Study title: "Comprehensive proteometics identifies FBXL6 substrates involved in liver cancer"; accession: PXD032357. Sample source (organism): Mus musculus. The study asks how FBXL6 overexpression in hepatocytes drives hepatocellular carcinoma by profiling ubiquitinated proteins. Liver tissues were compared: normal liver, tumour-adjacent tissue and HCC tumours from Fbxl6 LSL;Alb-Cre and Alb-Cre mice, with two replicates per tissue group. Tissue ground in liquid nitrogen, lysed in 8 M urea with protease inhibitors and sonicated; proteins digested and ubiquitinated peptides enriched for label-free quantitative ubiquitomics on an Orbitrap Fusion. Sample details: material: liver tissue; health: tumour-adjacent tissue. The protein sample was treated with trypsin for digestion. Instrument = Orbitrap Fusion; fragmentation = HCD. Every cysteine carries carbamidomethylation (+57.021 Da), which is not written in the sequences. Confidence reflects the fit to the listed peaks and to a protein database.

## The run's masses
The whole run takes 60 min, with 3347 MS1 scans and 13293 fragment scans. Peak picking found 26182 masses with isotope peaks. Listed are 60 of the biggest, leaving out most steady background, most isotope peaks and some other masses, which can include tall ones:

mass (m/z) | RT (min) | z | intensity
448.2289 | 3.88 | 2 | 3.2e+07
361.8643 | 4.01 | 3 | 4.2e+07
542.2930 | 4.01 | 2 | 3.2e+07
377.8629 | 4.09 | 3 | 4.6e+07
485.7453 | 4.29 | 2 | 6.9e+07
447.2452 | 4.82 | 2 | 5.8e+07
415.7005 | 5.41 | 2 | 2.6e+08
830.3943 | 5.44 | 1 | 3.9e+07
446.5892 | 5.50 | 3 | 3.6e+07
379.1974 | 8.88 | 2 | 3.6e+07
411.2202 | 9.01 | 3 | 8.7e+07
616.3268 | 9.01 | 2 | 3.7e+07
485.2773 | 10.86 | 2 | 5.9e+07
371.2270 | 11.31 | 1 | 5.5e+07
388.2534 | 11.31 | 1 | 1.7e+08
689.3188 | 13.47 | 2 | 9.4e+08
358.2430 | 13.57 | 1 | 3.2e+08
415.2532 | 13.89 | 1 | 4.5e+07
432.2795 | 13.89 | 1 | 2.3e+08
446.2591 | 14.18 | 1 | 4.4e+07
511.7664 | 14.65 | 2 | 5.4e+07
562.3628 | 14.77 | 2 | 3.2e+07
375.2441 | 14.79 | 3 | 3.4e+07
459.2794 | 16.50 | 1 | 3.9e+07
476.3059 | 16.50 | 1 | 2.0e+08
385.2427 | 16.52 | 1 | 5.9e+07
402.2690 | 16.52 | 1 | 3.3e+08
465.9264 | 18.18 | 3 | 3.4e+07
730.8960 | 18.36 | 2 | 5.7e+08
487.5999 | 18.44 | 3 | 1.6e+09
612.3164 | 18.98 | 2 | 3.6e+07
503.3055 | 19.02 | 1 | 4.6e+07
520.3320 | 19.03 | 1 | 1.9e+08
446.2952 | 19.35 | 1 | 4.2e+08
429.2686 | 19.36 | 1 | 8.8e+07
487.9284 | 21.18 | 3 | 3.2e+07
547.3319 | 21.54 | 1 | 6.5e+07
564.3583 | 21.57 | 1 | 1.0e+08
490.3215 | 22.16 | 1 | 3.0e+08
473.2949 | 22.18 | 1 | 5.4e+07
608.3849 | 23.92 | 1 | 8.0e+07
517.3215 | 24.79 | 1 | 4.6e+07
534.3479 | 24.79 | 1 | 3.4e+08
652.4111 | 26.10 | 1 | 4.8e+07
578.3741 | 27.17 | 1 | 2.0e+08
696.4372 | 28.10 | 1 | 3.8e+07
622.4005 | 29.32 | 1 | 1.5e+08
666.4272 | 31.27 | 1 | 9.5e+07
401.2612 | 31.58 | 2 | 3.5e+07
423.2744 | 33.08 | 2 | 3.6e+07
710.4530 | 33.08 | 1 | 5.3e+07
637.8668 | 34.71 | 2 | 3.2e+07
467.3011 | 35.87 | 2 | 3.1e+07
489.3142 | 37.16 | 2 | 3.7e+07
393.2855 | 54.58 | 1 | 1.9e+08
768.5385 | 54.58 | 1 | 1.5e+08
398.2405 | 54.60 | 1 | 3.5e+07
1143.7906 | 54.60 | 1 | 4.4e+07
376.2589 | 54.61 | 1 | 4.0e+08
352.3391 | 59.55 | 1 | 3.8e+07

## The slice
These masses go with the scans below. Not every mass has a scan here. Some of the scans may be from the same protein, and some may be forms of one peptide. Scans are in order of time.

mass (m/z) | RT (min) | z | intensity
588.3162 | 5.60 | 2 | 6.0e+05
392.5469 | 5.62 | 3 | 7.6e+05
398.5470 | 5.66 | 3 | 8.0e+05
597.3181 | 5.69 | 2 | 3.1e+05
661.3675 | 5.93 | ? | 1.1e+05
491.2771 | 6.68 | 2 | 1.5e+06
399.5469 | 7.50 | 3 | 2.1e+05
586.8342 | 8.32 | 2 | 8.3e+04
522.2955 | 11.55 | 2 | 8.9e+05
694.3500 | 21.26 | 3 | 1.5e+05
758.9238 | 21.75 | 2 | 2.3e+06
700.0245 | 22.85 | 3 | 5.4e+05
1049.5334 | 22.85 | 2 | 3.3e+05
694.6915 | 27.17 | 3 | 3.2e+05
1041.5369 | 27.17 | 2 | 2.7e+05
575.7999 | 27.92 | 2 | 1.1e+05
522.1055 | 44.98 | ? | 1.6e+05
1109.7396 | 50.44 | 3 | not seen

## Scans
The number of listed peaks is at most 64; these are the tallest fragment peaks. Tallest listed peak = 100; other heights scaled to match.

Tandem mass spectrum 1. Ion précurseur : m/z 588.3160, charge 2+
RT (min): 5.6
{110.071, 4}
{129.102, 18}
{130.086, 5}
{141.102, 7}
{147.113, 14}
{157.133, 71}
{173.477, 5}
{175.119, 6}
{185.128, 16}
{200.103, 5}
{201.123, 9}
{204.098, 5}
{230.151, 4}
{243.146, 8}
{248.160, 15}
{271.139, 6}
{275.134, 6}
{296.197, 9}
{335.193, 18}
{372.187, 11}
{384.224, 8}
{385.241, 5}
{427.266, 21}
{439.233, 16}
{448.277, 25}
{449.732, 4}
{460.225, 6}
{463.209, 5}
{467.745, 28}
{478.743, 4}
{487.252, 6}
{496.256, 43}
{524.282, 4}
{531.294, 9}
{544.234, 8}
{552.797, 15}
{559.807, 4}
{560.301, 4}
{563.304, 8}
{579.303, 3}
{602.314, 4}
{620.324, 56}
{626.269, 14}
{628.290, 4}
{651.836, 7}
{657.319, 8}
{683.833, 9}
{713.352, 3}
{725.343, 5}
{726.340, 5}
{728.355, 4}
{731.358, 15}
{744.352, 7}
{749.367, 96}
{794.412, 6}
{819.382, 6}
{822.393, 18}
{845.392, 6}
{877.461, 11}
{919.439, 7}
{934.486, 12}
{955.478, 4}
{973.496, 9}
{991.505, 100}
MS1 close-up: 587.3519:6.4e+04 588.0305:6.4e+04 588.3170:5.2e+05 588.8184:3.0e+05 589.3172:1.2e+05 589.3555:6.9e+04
Candidate: AIK(gg)EGDLSTK
Match confidence: very strong, 99%
Alternative assignments: none
Explained peaks: y8 = 991.505; y7 = 749.367; a2 = 157.133; y6 = 620.324; y8++ = 496.256; y4 = 448.277; b3 = 427.266; y1-H2O = 129.102; y3 = 335.193; b2 = 185.128; y7-H2O = 731.358; y9++ = 552.797; y2 = 248.160; y1 = 147.113; int K(gg)E = 372.187; int LS = 201.123; y8-H2O = 973.496; y5 = 563.304; int K(gg)EGD = 544.234; y8-H2O++ = 487.252; y1-NH3 = 130.086; y6-H2O = 602.314; b6 = 728.355; y2-H2O = 230.151

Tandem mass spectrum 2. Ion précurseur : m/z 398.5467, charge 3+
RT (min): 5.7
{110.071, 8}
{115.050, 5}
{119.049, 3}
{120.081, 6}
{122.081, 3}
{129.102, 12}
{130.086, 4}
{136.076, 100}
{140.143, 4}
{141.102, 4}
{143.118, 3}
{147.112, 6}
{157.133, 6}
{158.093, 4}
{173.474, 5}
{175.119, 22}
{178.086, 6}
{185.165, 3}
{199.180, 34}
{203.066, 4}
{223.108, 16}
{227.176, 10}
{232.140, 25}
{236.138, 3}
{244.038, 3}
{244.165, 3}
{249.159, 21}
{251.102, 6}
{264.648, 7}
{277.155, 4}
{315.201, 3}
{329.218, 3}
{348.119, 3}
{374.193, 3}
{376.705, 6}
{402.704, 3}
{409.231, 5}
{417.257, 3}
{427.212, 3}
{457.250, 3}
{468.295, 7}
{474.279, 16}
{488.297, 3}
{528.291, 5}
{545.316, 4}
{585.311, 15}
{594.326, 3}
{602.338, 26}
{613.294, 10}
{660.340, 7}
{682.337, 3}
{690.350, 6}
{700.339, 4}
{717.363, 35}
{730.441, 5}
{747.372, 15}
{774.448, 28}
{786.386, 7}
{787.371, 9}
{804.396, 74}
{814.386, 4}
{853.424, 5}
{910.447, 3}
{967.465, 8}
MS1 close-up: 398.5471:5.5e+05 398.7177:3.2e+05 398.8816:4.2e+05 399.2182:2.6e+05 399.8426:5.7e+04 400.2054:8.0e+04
Candidate: ILYSDQK(gg)GR
Match confidence: very strong, 99%
Alternative assignments: none
Explained peaks: imm Y = 136.076; y6 = 804.396; y5 = 717.363; a2 = 199.180; y4 = 602.338; y2 = 232.140; y1 = 175.119; int LY-CO = 249.159; y3 = 474.279; int YS-CO = 223.108; y4-NH3 = 585.311; b2 = 227.176; y6-NH3 = 787.371; y7 = 967.465; y6-H2O = 786.386; int YS = 251.102; y1-NH3 = 158.093; y5-NH3 = 700.339; int LY = 277.155; int SD = 203.066; y3-NH3 = 457.250; y6++ = 402.704

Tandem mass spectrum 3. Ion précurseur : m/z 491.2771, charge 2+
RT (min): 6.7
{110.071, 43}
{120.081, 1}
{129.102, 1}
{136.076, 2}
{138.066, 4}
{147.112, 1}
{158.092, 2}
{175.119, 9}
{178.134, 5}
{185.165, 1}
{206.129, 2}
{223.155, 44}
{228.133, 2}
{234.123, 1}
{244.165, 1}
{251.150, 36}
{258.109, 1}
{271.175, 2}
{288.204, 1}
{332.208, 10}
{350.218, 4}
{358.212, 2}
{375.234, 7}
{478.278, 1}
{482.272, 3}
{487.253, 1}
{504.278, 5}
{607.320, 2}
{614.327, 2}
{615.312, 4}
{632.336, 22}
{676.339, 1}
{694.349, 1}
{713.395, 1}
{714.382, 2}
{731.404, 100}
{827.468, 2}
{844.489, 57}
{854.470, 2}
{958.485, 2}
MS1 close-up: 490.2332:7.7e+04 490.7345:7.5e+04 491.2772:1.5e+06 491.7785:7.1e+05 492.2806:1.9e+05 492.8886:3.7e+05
Candidate: HLVQESLR
Match confidence: very strong, 99%
Alternative assignments: none
Explained peaks: y6 = 731.404; y7 = 844.489; a2 = 223.155; imm H = 110.071; b2 = 251.150; y5 = 632.336; b3-H2O = 332.208; y1 = 175.119; y3 = 375.234; y4 = 504.278; b3 = 350.218; y5-NH3 = 615.312; prec-H2O++ = 482.272; y5-H2O = 614.327; y6-NH3 = 714.382; y1-NH3 = 158.092; y7-NH3 = 827.468; int VQ = 228.133; y2-NH3 = 271.175; b5 = 607.320; y3-NH3 = 358.212; y4-NH3 = 487.253; b6 = 694.349; y6-H2O = 713.395; b4 = 478.278; b6-H2O = 676.339; y2 = 288.204; int QE = 258.109

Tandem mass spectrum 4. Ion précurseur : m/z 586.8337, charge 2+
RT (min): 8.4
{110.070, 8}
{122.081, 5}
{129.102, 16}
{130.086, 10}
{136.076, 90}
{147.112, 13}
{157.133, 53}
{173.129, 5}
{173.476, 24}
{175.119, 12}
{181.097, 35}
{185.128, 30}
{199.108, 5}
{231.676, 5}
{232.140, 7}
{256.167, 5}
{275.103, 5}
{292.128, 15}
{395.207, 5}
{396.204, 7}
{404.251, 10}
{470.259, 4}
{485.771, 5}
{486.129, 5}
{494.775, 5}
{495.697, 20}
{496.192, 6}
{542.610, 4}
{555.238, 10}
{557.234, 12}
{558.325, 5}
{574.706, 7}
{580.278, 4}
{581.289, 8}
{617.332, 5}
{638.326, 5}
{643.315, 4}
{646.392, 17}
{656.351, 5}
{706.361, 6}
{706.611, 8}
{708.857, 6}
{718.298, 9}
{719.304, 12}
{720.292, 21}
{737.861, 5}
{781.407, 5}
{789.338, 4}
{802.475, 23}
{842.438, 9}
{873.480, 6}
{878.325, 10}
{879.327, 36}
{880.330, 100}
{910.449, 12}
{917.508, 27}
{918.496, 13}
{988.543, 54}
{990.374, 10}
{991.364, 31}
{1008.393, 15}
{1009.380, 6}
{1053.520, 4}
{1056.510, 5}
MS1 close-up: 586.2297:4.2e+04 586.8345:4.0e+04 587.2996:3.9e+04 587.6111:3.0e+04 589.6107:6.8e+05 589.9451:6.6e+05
Candidate: AIADGVK(gg)ASVK
Match confidence: very strong, 99%
Alternative assignments: none
Explained peaks: y9 = 988.543; a2 = 157.133; b2 = 185.128; y8 = 917.508; y7 = 802.475; y5 = 646.392; y1-H2O = 129.102; y1 = 147.112; b9-NH3 = 910.449; y4 = 404.251; y1-NH3 = 130.086; y9-H2O++ = 485.771; b3 = 256.167; y9++ = 494.775

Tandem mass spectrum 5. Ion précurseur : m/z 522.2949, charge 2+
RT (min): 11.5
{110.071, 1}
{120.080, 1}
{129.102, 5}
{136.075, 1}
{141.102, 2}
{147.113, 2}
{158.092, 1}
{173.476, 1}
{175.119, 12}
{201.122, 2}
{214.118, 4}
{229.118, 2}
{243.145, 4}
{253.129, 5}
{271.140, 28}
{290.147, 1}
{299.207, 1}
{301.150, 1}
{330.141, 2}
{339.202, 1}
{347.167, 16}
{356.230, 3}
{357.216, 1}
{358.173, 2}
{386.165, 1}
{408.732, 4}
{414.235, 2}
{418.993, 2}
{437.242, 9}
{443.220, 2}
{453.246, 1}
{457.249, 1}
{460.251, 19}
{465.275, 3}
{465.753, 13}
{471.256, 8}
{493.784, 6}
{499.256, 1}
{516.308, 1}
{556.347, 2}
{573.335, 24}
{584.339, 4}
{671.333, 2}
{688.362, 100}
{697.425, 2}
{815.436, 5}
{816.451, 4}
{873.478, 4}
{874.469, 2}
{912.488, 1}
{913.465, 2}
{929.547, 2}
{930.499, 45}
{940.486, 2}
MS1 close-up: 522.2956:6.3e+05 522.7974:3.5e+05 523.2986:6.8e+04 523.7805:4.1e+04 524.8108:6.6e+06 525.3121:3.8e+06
Candidate: IK(gg)DILGDR
Match confidence: very strong, 99%
Alternative assignments: none
Explained peaks: y6 = 688.362; y7 = 930.499; y5 = 573.335; y4 = 460.251; y3 = 347.167; y7++ = 465.753; y1 = 175.119; b3 = 471.256; b4 = 584.339; b2 = 356.230; int K(gg)D = 358.173; int DI = 229.118; y6-NH3 = 671.333; y4-NH3 = 443.220; y3-NH3 = 330.141; a4 = 556.347; y7-NH3 = 913.465; b5 = 697.425; int DI-CO = 201.122; y1-NH3 = 158.092; y7-H2O = 912.488; b3-H2O = 453.246; y2 = 290.147; b2-NH3 = 339.202

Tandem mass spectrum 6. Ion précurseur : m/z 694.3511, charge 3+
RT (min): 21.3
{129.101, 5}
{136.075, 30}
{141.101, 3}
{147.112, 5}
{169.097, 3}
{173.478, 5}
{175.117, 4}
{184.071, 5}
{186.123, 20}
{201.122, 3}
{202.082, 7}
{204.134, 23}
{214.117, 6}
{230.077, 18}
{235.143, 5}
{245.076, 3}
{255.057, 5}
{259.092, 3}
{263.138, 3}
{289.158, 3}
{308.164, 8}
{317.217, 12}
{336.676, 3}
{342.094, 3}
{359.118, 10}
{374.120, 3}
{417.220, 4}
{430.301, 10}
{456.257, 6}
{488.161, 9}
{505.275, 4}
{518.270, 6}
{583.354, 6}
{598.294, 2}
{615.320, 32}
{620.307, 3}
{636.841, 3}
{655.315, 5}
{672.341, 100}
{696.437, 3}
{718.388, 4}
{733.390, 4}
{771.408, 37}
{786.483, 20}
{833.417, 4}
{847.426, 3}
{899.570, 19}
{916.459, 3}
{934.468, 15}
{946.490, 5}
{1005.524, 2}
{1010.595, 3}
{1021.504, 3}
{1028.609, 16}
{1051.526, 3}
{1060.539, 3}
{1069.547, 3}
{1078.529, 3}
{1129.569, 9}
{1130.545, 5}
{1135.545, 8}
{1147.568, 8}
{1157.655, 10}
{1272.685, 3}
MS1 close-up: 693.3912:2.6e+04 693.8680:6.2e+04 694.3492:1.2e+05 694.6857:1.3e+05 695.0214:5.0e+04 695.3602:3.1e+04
Candidate: NVK(gg)YVDLGGSYVGPTQNR
Match confidence: very strong, 99%
Alternative assignments: none
Explained peaks: y6 = 672.341; y7 = 771.408; y5 = 615.320; imm Y = 136.075; a2 = 186.123; y8 = 934.468; b10-H2O = 1129.569; y5++ = 308.164; b10 = 1147.568; y11 = 1135.545; int GGS = 202.082; b3 = 456.257; y4 = 518.270; b2 = 214.117; int YV-CO = 235.143; b10-NH3 = 1130.545; y6-NH3 = 655.315; b7 = 946.490; int GGS-H2O = 184.071; y3 = 417.220; y1 = 175.117; b6 = 833.417; int VK(gg)Y = 505.275; b5 = 718.388; y8-H2O = 916.459; y2 = 289.158; y9 = 1021.504; y10 = 1078.529; y6++ = 336.676; b9 = 1060.539; int YV = 263.138; y5-NH3 = 598.294

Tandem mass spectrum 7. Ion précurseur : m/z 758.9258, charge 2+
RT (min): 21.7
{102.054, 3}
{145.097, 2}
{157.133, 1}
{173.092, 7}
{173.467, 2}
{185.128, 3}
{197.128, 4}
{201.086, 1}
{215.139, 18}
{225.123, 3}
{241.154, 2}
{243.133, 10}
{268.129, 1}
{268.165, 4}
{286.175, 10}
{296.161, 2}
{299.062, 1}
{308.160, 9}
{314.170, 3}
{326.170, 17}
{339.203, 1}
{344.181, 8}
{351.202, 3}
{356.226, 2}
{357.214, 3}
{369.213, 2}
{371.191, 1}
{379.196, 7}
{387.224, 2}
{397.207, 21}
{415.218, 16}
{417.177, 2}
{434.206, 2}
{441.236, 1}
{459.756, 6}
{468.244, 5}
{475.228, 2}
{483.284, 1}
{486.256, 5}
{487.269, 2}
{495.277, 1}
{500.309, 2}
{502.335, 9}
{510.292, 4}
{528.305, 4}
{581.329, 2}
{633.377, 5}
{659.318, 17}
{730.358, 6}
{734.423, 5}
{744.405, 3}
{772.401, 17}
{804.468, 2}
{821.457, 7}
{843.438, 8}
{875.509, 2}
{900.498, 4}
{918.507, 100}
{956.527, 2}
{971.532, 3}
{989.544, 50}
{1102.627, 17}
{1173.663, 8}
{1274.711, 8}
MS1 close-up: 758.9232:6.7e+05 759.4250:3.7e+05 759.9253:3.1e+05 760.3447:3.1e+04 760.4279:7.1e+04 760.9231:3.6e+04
Candidate: EITALAPSTMK(gg)IK
Match confidence: moderate, 70%
Alternative assignments: EITALAPSTMKIK(gg) (very weak, 25%)
The doubt is over which residue is modified.
Explained peaks, taking the likeliest candidate: y7 = 918.507; y8 = 989.544; b4-H2O = 397.207; a2 = 215.139; b3-H2O = 326.170; int PSTMK(gg)I = 772.401; int PSTMK(gg) = 659.318; y9 = 1102.627; b4 = 415.218; int ITA = 286.175; b2 = 243.133; y3 = 502.335; y10 = 1173.663; y11 = 1274.711; b3 = 344.181; int TA = 173.092; y6 = 821.457; y7++ = 459.756; y5 = 734.423; y4 = 633.377; b5 = 528.305; b5-H2O = 510.292; y7-H2O = 900.498; int ITA-H2O = 268.165; b2-H2O = 225.123; a1 = 102.054; int TALA = 357.214; int AL = 185.128; y8-H2O = 971.532; int LAPS = 369.213; int K(gg)I = 356.226; int MK(gg)I = 487.269; a5 = 500.309; a4 = 387.224; int TA-CO = 145.097; b6-H2O = 581.329; int PSTM = 417.177; int AL-CO = 157.133; y8++ = 495.277

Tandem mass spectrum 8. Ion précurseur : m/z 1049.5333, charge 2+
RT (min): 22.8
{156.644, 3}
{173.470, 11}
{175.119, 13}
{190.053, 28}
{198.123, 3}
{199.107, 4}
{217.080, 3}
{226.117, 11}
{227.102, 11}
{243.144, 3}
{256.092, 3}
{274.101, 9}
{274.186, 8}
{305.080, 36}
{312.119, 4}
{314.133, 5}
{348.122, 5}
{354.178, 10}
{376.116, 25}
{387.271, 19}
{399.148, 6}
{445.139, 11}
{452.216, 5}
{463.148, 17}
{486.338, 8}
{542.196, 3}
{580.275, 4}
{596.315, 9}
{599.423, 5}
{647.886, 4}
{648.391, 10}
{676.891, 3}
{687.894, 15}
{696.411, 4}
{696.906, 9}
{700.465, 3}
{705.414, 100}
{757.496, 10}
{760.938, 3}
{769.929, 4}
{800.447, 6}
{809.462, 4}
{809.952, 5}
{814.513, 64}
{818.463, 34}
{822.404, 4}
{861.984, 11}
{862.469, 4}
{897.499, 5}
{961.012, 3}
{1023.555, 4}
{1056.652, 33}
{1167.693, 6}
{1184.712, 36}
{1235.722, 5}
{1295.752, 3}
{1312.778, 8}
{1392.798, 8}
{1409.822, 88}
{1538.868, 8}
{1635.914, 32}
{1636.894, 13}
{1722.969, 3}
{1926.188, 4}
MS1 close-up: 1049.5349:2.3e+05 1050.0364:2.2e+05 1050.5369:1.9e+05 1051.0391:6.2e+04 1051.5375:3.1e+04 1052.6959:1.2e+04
Candidate: (ac)-M(ox)DASPEPQQK(gg)GGTLVLVR
Match confidence: very strong, 99%
Alternative assignments: none
Explained peaks: y12++ = 705.414; y12 = 1409.822; y8 = 814.513; b2 = 305.080; y10 = 1184.712; y14++ = 818.463; y9 = 1056.652; y14 = 1635.914; b1 = 190.053; b3 = 376.116; y3 = 387.271; b4 = 463.148; y1 = 175.119; b4-H2O = 445.139; int PE = 227.102; y15++ = 861.984; int PQ = 226.117; y7 = 757.496; int PQQ = 354.178; y12-NH3++ = 696.906; int DAS = 274.101; int PQQK(gg) = 596.315; y13 = 1538.868; y4 = 486.338; y12-NH3 = 1392.798; y2 = 274.186; y11 = 1312.778; y10-NH3 = 1167.693; b4-CH4SO = 399.148; int PEPQ = 452.216; y5 = 599.423; y14-NH3++ = 809.952; y16++ = 897.499; int SPE = 314.133; a3 = 348.122; y12-H2O++ = 696.411; y11-H2O++ = 647.886; b3-CH4SO = 312.119; y14-H2O++ = 809.462; y13++ = 769.929; int PE-CO = 199.107; int PEPQQ = 580.275; y15 = 1722.969; int DAS-H2O = 256.092; y6 = 700.465; y11-NH3 = 1295.752; y13-H2O++ = 760.938; int PQ-CO = 198.123; b5-H2O = 542.196

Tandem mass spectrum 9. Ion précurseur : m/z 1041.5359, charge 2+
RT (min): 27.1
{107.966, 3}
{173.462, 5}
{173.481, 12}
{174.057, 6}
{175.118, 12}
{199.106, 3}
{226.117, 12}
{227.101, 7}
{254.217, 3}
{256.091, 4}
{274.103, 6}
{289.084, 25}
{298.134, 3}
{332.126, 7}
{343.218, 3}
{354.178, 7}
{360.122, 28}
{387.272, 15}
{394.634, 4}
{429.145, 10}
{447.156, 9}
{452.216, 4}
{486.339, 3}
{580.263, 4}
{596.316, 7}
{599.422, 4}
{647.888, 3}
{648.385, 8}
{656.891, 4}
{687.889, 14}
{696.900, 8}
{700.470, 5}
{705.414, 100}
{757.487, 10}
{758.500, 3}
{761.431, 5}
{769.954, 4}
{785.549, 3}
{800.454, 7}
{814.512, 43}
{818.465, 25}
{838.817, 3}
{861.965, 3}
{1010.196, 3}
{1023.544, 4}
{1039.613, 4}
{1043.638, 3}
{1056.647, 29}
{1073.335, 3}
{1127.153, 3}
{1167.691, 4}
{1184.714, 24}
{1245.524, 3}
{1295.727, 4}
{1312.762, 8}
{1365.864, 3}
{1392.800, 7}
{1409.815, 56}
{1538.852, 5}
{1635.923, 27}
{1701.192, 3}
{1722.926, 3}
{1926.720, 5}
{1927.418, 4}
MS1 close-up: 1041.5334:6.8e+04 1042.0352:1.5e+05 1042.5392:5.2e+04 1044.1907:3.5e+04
Compared with scan 8, the neutral mass is about 15.99 Da lighter. Recurring here: that scan's y10, y11, y12, y12++, y13, y14, y14++ and y15++. Moved by the same mass: that scan's b1 to 174.057, b2 to 289.084, b3 to 360.122, b4 to 447.156.
Candidate: (ac)-MDASPEPQQK(gg)GGTLVLVR
Match confidence: very strong, 99%
Alternative assignments: none
Explained peaks: y12++ = 705.414; y12 = 1409.815; y8 = 814.512; y9 = 1056.647; b3 = 360.122; y14 = 1635.923; y14++ = 818.465; b2 = 289.084; y10 = 1184.714; y3 = 387.272; y1 = 175.118; int PQ = 226.117; b4-H2O = 429.145; y7 = 757.487; b4 = 447.156; y11 = 1312.762; y11-NH3++ = 648.385; y12-NH3++ = 696.900; a3 = 332.126; int PQQ = 354.178; int PE = 227.101; y12-NH3 = 1392.800; int PQQK(gg) = 596.316; b1 = 174.057; int DAS = 274.103; y13 = 1538.852; y6 = 700.470; y13-NH3++ = 761.431; int PEPQ = 452.216; y5 = 599.422; y11-NH3 = 1295.727; y11++ = 656.891; y9-NH3 = 1039.613; y10-NH3 = 1167.691; int DAS-H2O = 256.091; y4 = 486.339; int PE-CO = 199.106; y15 = 1722.926; y15++ = 861.965; y11-H2O++ = 647.888

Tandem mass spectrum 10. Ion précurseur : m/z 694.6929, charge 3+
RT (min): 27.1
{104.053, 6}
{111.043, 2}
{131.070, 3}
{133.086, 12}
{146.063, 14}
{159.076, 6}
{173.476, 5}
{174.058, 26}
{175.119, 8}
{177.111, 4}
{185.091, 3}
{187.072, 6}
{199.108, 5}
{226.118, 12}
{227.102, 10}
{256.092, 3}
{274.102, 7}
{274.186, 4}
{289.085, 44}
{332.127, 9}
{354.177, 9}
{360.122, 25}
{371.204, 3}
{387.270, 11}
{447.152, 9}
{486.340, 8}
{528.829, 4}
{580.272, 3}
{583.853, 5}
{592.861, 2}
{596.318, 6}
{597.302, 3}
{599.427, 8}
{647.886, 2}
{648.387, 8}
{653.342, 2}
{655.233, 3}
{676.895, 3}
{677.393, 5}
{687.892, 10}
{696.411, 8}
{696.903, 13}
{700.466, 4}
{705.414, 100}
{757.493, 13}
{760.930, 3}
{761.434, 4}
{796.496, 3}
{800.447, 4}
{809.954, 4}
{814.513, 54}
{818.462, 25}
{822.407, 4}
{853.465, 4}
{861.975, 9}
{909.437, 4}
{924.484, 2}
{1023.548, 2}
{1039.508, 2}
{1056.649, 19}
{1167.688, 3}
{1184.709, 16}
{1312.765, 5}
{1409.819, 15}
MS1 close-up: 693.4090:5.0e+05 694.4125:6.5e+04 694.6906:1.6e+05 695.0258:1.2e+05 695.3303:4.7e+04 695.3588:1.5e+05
The same neutral mass as scan 9, at another charge and at about the same time. Shared peaks include that scan's y8, y9, y10, y11, y12, y12++, y14++ and y15++.
Candidate: (ac)-MDASPEPQQK(gg)GGTLVLVR
Match confidence: very strong, 99%
Alternative assignments: none
Explained peaks: y12++ = 705.414; y8 = 814.513; b2 = 289.085; b1 = 174.058; b3 = 360.122; y14++ = 818.462; y9 = 1056.649; y10 = 1184.709; y12 = 1409.819; a1 = 146.063; y12-NH3++ = 696.903; y7 = 757.493; int PQ = 226.118; y3 = 387.270; int PE = 227.102; b4 = 447.152; int PQQ = 354.177; a3 = 332.127; y15++ = 861.975; y1 = 175.119; y5 = 599.427; y4 = 486.340; y12-H2O++ = 696.411; int DAS = 274.102; int PQQK(gg) = 596.318; int AS = 159.076; int DA = 187.072; imm M = 104.053; y10-H2O++ = 583.853; int PE-CO = 199.108; y11 = 1312.765; y2 = 274.186; int PEPQQK(gg) = 822.407; y9++ = 528.829; y15-NH3++ = 853.465; y6 = 700.466; y13-H2O++ isotope = 761.434; y14-NH3++ = 809.954; y8-H2O = 796.496; y10-NH3 = 1167.688; int PEPQQ = 580.272; int SP = 185.091; int QK(gg) = 371.204; int DAS-H2O = 256.092; y13-H2O++ = 760.930; b6-H2O = 655.233; y11-H2O++ = 647.886; y10++ = 592.861

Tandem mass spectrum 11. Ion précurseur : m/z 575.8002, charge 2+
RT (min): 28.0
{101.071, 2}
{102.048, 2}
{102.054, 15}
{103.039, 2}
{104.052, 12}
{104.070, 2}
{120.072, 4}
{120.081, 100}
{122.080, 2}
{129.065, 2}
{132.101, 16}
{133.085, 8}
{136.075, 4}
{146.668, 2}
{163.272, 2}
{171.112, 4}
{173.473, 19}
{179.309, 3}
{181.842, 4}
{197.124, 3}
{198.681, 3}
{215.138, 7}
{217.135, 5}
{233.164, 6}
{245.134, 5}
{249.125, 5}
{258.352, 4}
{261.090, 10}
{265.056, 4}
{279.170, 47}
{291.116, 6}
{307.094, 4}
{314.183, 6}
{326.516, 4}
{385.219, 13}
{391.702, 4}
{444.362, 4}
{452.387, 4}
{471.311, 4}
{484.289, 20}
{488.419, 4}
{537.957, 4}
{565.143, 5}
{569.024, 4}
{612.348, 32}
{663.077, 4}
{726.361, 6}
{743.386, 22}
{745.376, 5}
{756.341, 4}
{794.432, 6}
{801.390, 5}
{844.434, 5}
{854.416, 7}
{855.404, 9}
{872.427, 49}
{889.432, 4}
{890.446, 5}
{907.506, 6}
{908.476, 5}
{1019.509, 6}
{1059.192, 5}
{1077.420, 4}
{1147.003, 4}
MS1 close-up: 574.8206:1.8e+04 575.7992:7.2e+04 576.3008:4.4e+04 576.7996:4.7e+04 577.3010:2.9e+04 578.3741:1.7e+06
Candidate: K(gg)AAVQMEFL
Match confidence: very strong, 99%
Alternative assignments: none
Explained peaks: imm F = 120.081; b7 = 872.427; y2 = 279.170; b5 = 612.348; b6 = 743.386; b4 = 484.289; y1 = 132.101; imm E = 102.054; b3 = 385.219; imm M = 104.052; int ME = 261.090; b7-NH3 = 855.404; b7-H2O = 854.416; b2 = 314.183; b6-NH3 = 726.361; b8 = 1019.509; y8-H2O = 890.446; a7 = 844.434; int AV = 171.112; imm Q = 101.071

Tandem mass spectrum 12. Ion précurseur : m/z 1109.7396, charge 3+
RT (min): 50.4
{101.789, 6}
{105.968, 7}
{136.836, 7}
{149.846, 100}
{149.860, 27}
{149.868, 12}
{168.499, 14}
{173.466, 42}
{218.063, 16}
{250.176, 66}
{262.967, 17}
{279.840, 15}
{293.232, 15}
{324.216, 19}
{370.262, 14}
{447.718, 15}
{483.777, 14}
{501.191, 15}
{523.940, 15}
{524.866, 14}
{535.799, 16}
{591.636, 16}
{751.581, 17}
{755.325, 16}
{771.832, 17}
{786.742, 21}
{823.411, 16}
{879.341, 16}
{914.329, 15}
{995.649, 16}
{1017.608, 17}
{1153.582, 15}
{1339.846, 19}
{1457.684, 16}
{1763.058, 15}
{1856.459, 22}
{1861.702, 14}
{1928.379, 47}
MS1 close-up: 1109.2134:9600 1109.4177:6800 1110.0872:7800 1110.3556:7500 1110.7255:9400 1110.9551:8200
Candidate: not identified

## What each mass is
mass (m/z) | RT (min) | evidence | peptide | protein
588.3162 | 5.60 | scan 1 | AIK(gg)EGDLSTK | Tgm2
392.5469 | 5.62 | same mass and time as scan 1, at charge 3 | AIK(gg)EGDLSTK | Tgm2
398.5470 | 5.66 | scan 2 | ILYSDQK(gg)GR | Uroc1
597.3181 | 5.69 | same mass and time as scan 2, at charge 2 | ILYSDQK(gg)GR | Uroc1
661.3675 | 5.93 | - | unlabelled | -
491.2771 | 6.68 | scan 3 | HLVQESLR | Uroc1
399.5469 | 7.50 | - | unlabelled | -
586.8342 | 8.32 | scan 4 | AIADGVK(gg)ASVK | Uroc1
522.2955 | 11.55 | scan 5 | IK(gg)DILGDR | Maob
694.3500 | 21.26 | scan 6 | NVK(gg)YVDLGGSYVGPTQNR | Maob
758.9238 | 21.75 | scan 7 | EITALAPSTMK(gg)IK (site uncertain) | Actg1 (or a close relative)
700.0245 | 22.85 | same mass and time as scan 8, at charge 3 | (ac)-M(ox)DASPEPQQK(gg)GGTLVLVR | Slc26a1
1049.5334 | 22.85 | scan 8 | (ac)-M(ox)DASPEPQQK(gg)GGTLVLVR | Slc26a1
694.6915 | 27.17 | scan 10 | (ac)-MDASPEPQQK(gg)GGTLVLVR | Slc26a1
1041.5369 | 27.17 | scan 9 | (ac)-MDASPEPQQK(gg)GGTLVLVR | Slc26a1
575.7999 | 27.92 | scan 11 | K(gg)AAVQMEFL | Slc2a2
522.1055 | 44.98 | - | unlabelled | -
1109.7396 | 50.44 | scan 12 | unlabelled | -

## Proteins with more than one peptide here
- Scans 2, 3 and 4: 3 peptides of Urocanate hydratase (Uroc1, Q8VC12). These scans cover residues 377-384, 475-485 and 511-519 of its 676 residues.
- Scans 5 and 6: 2 peptides of Amine oxidase [flavin-containing] B (Maob, Q8BW75). These scans cover residues 50-67 and 221-228 of its 520 residues.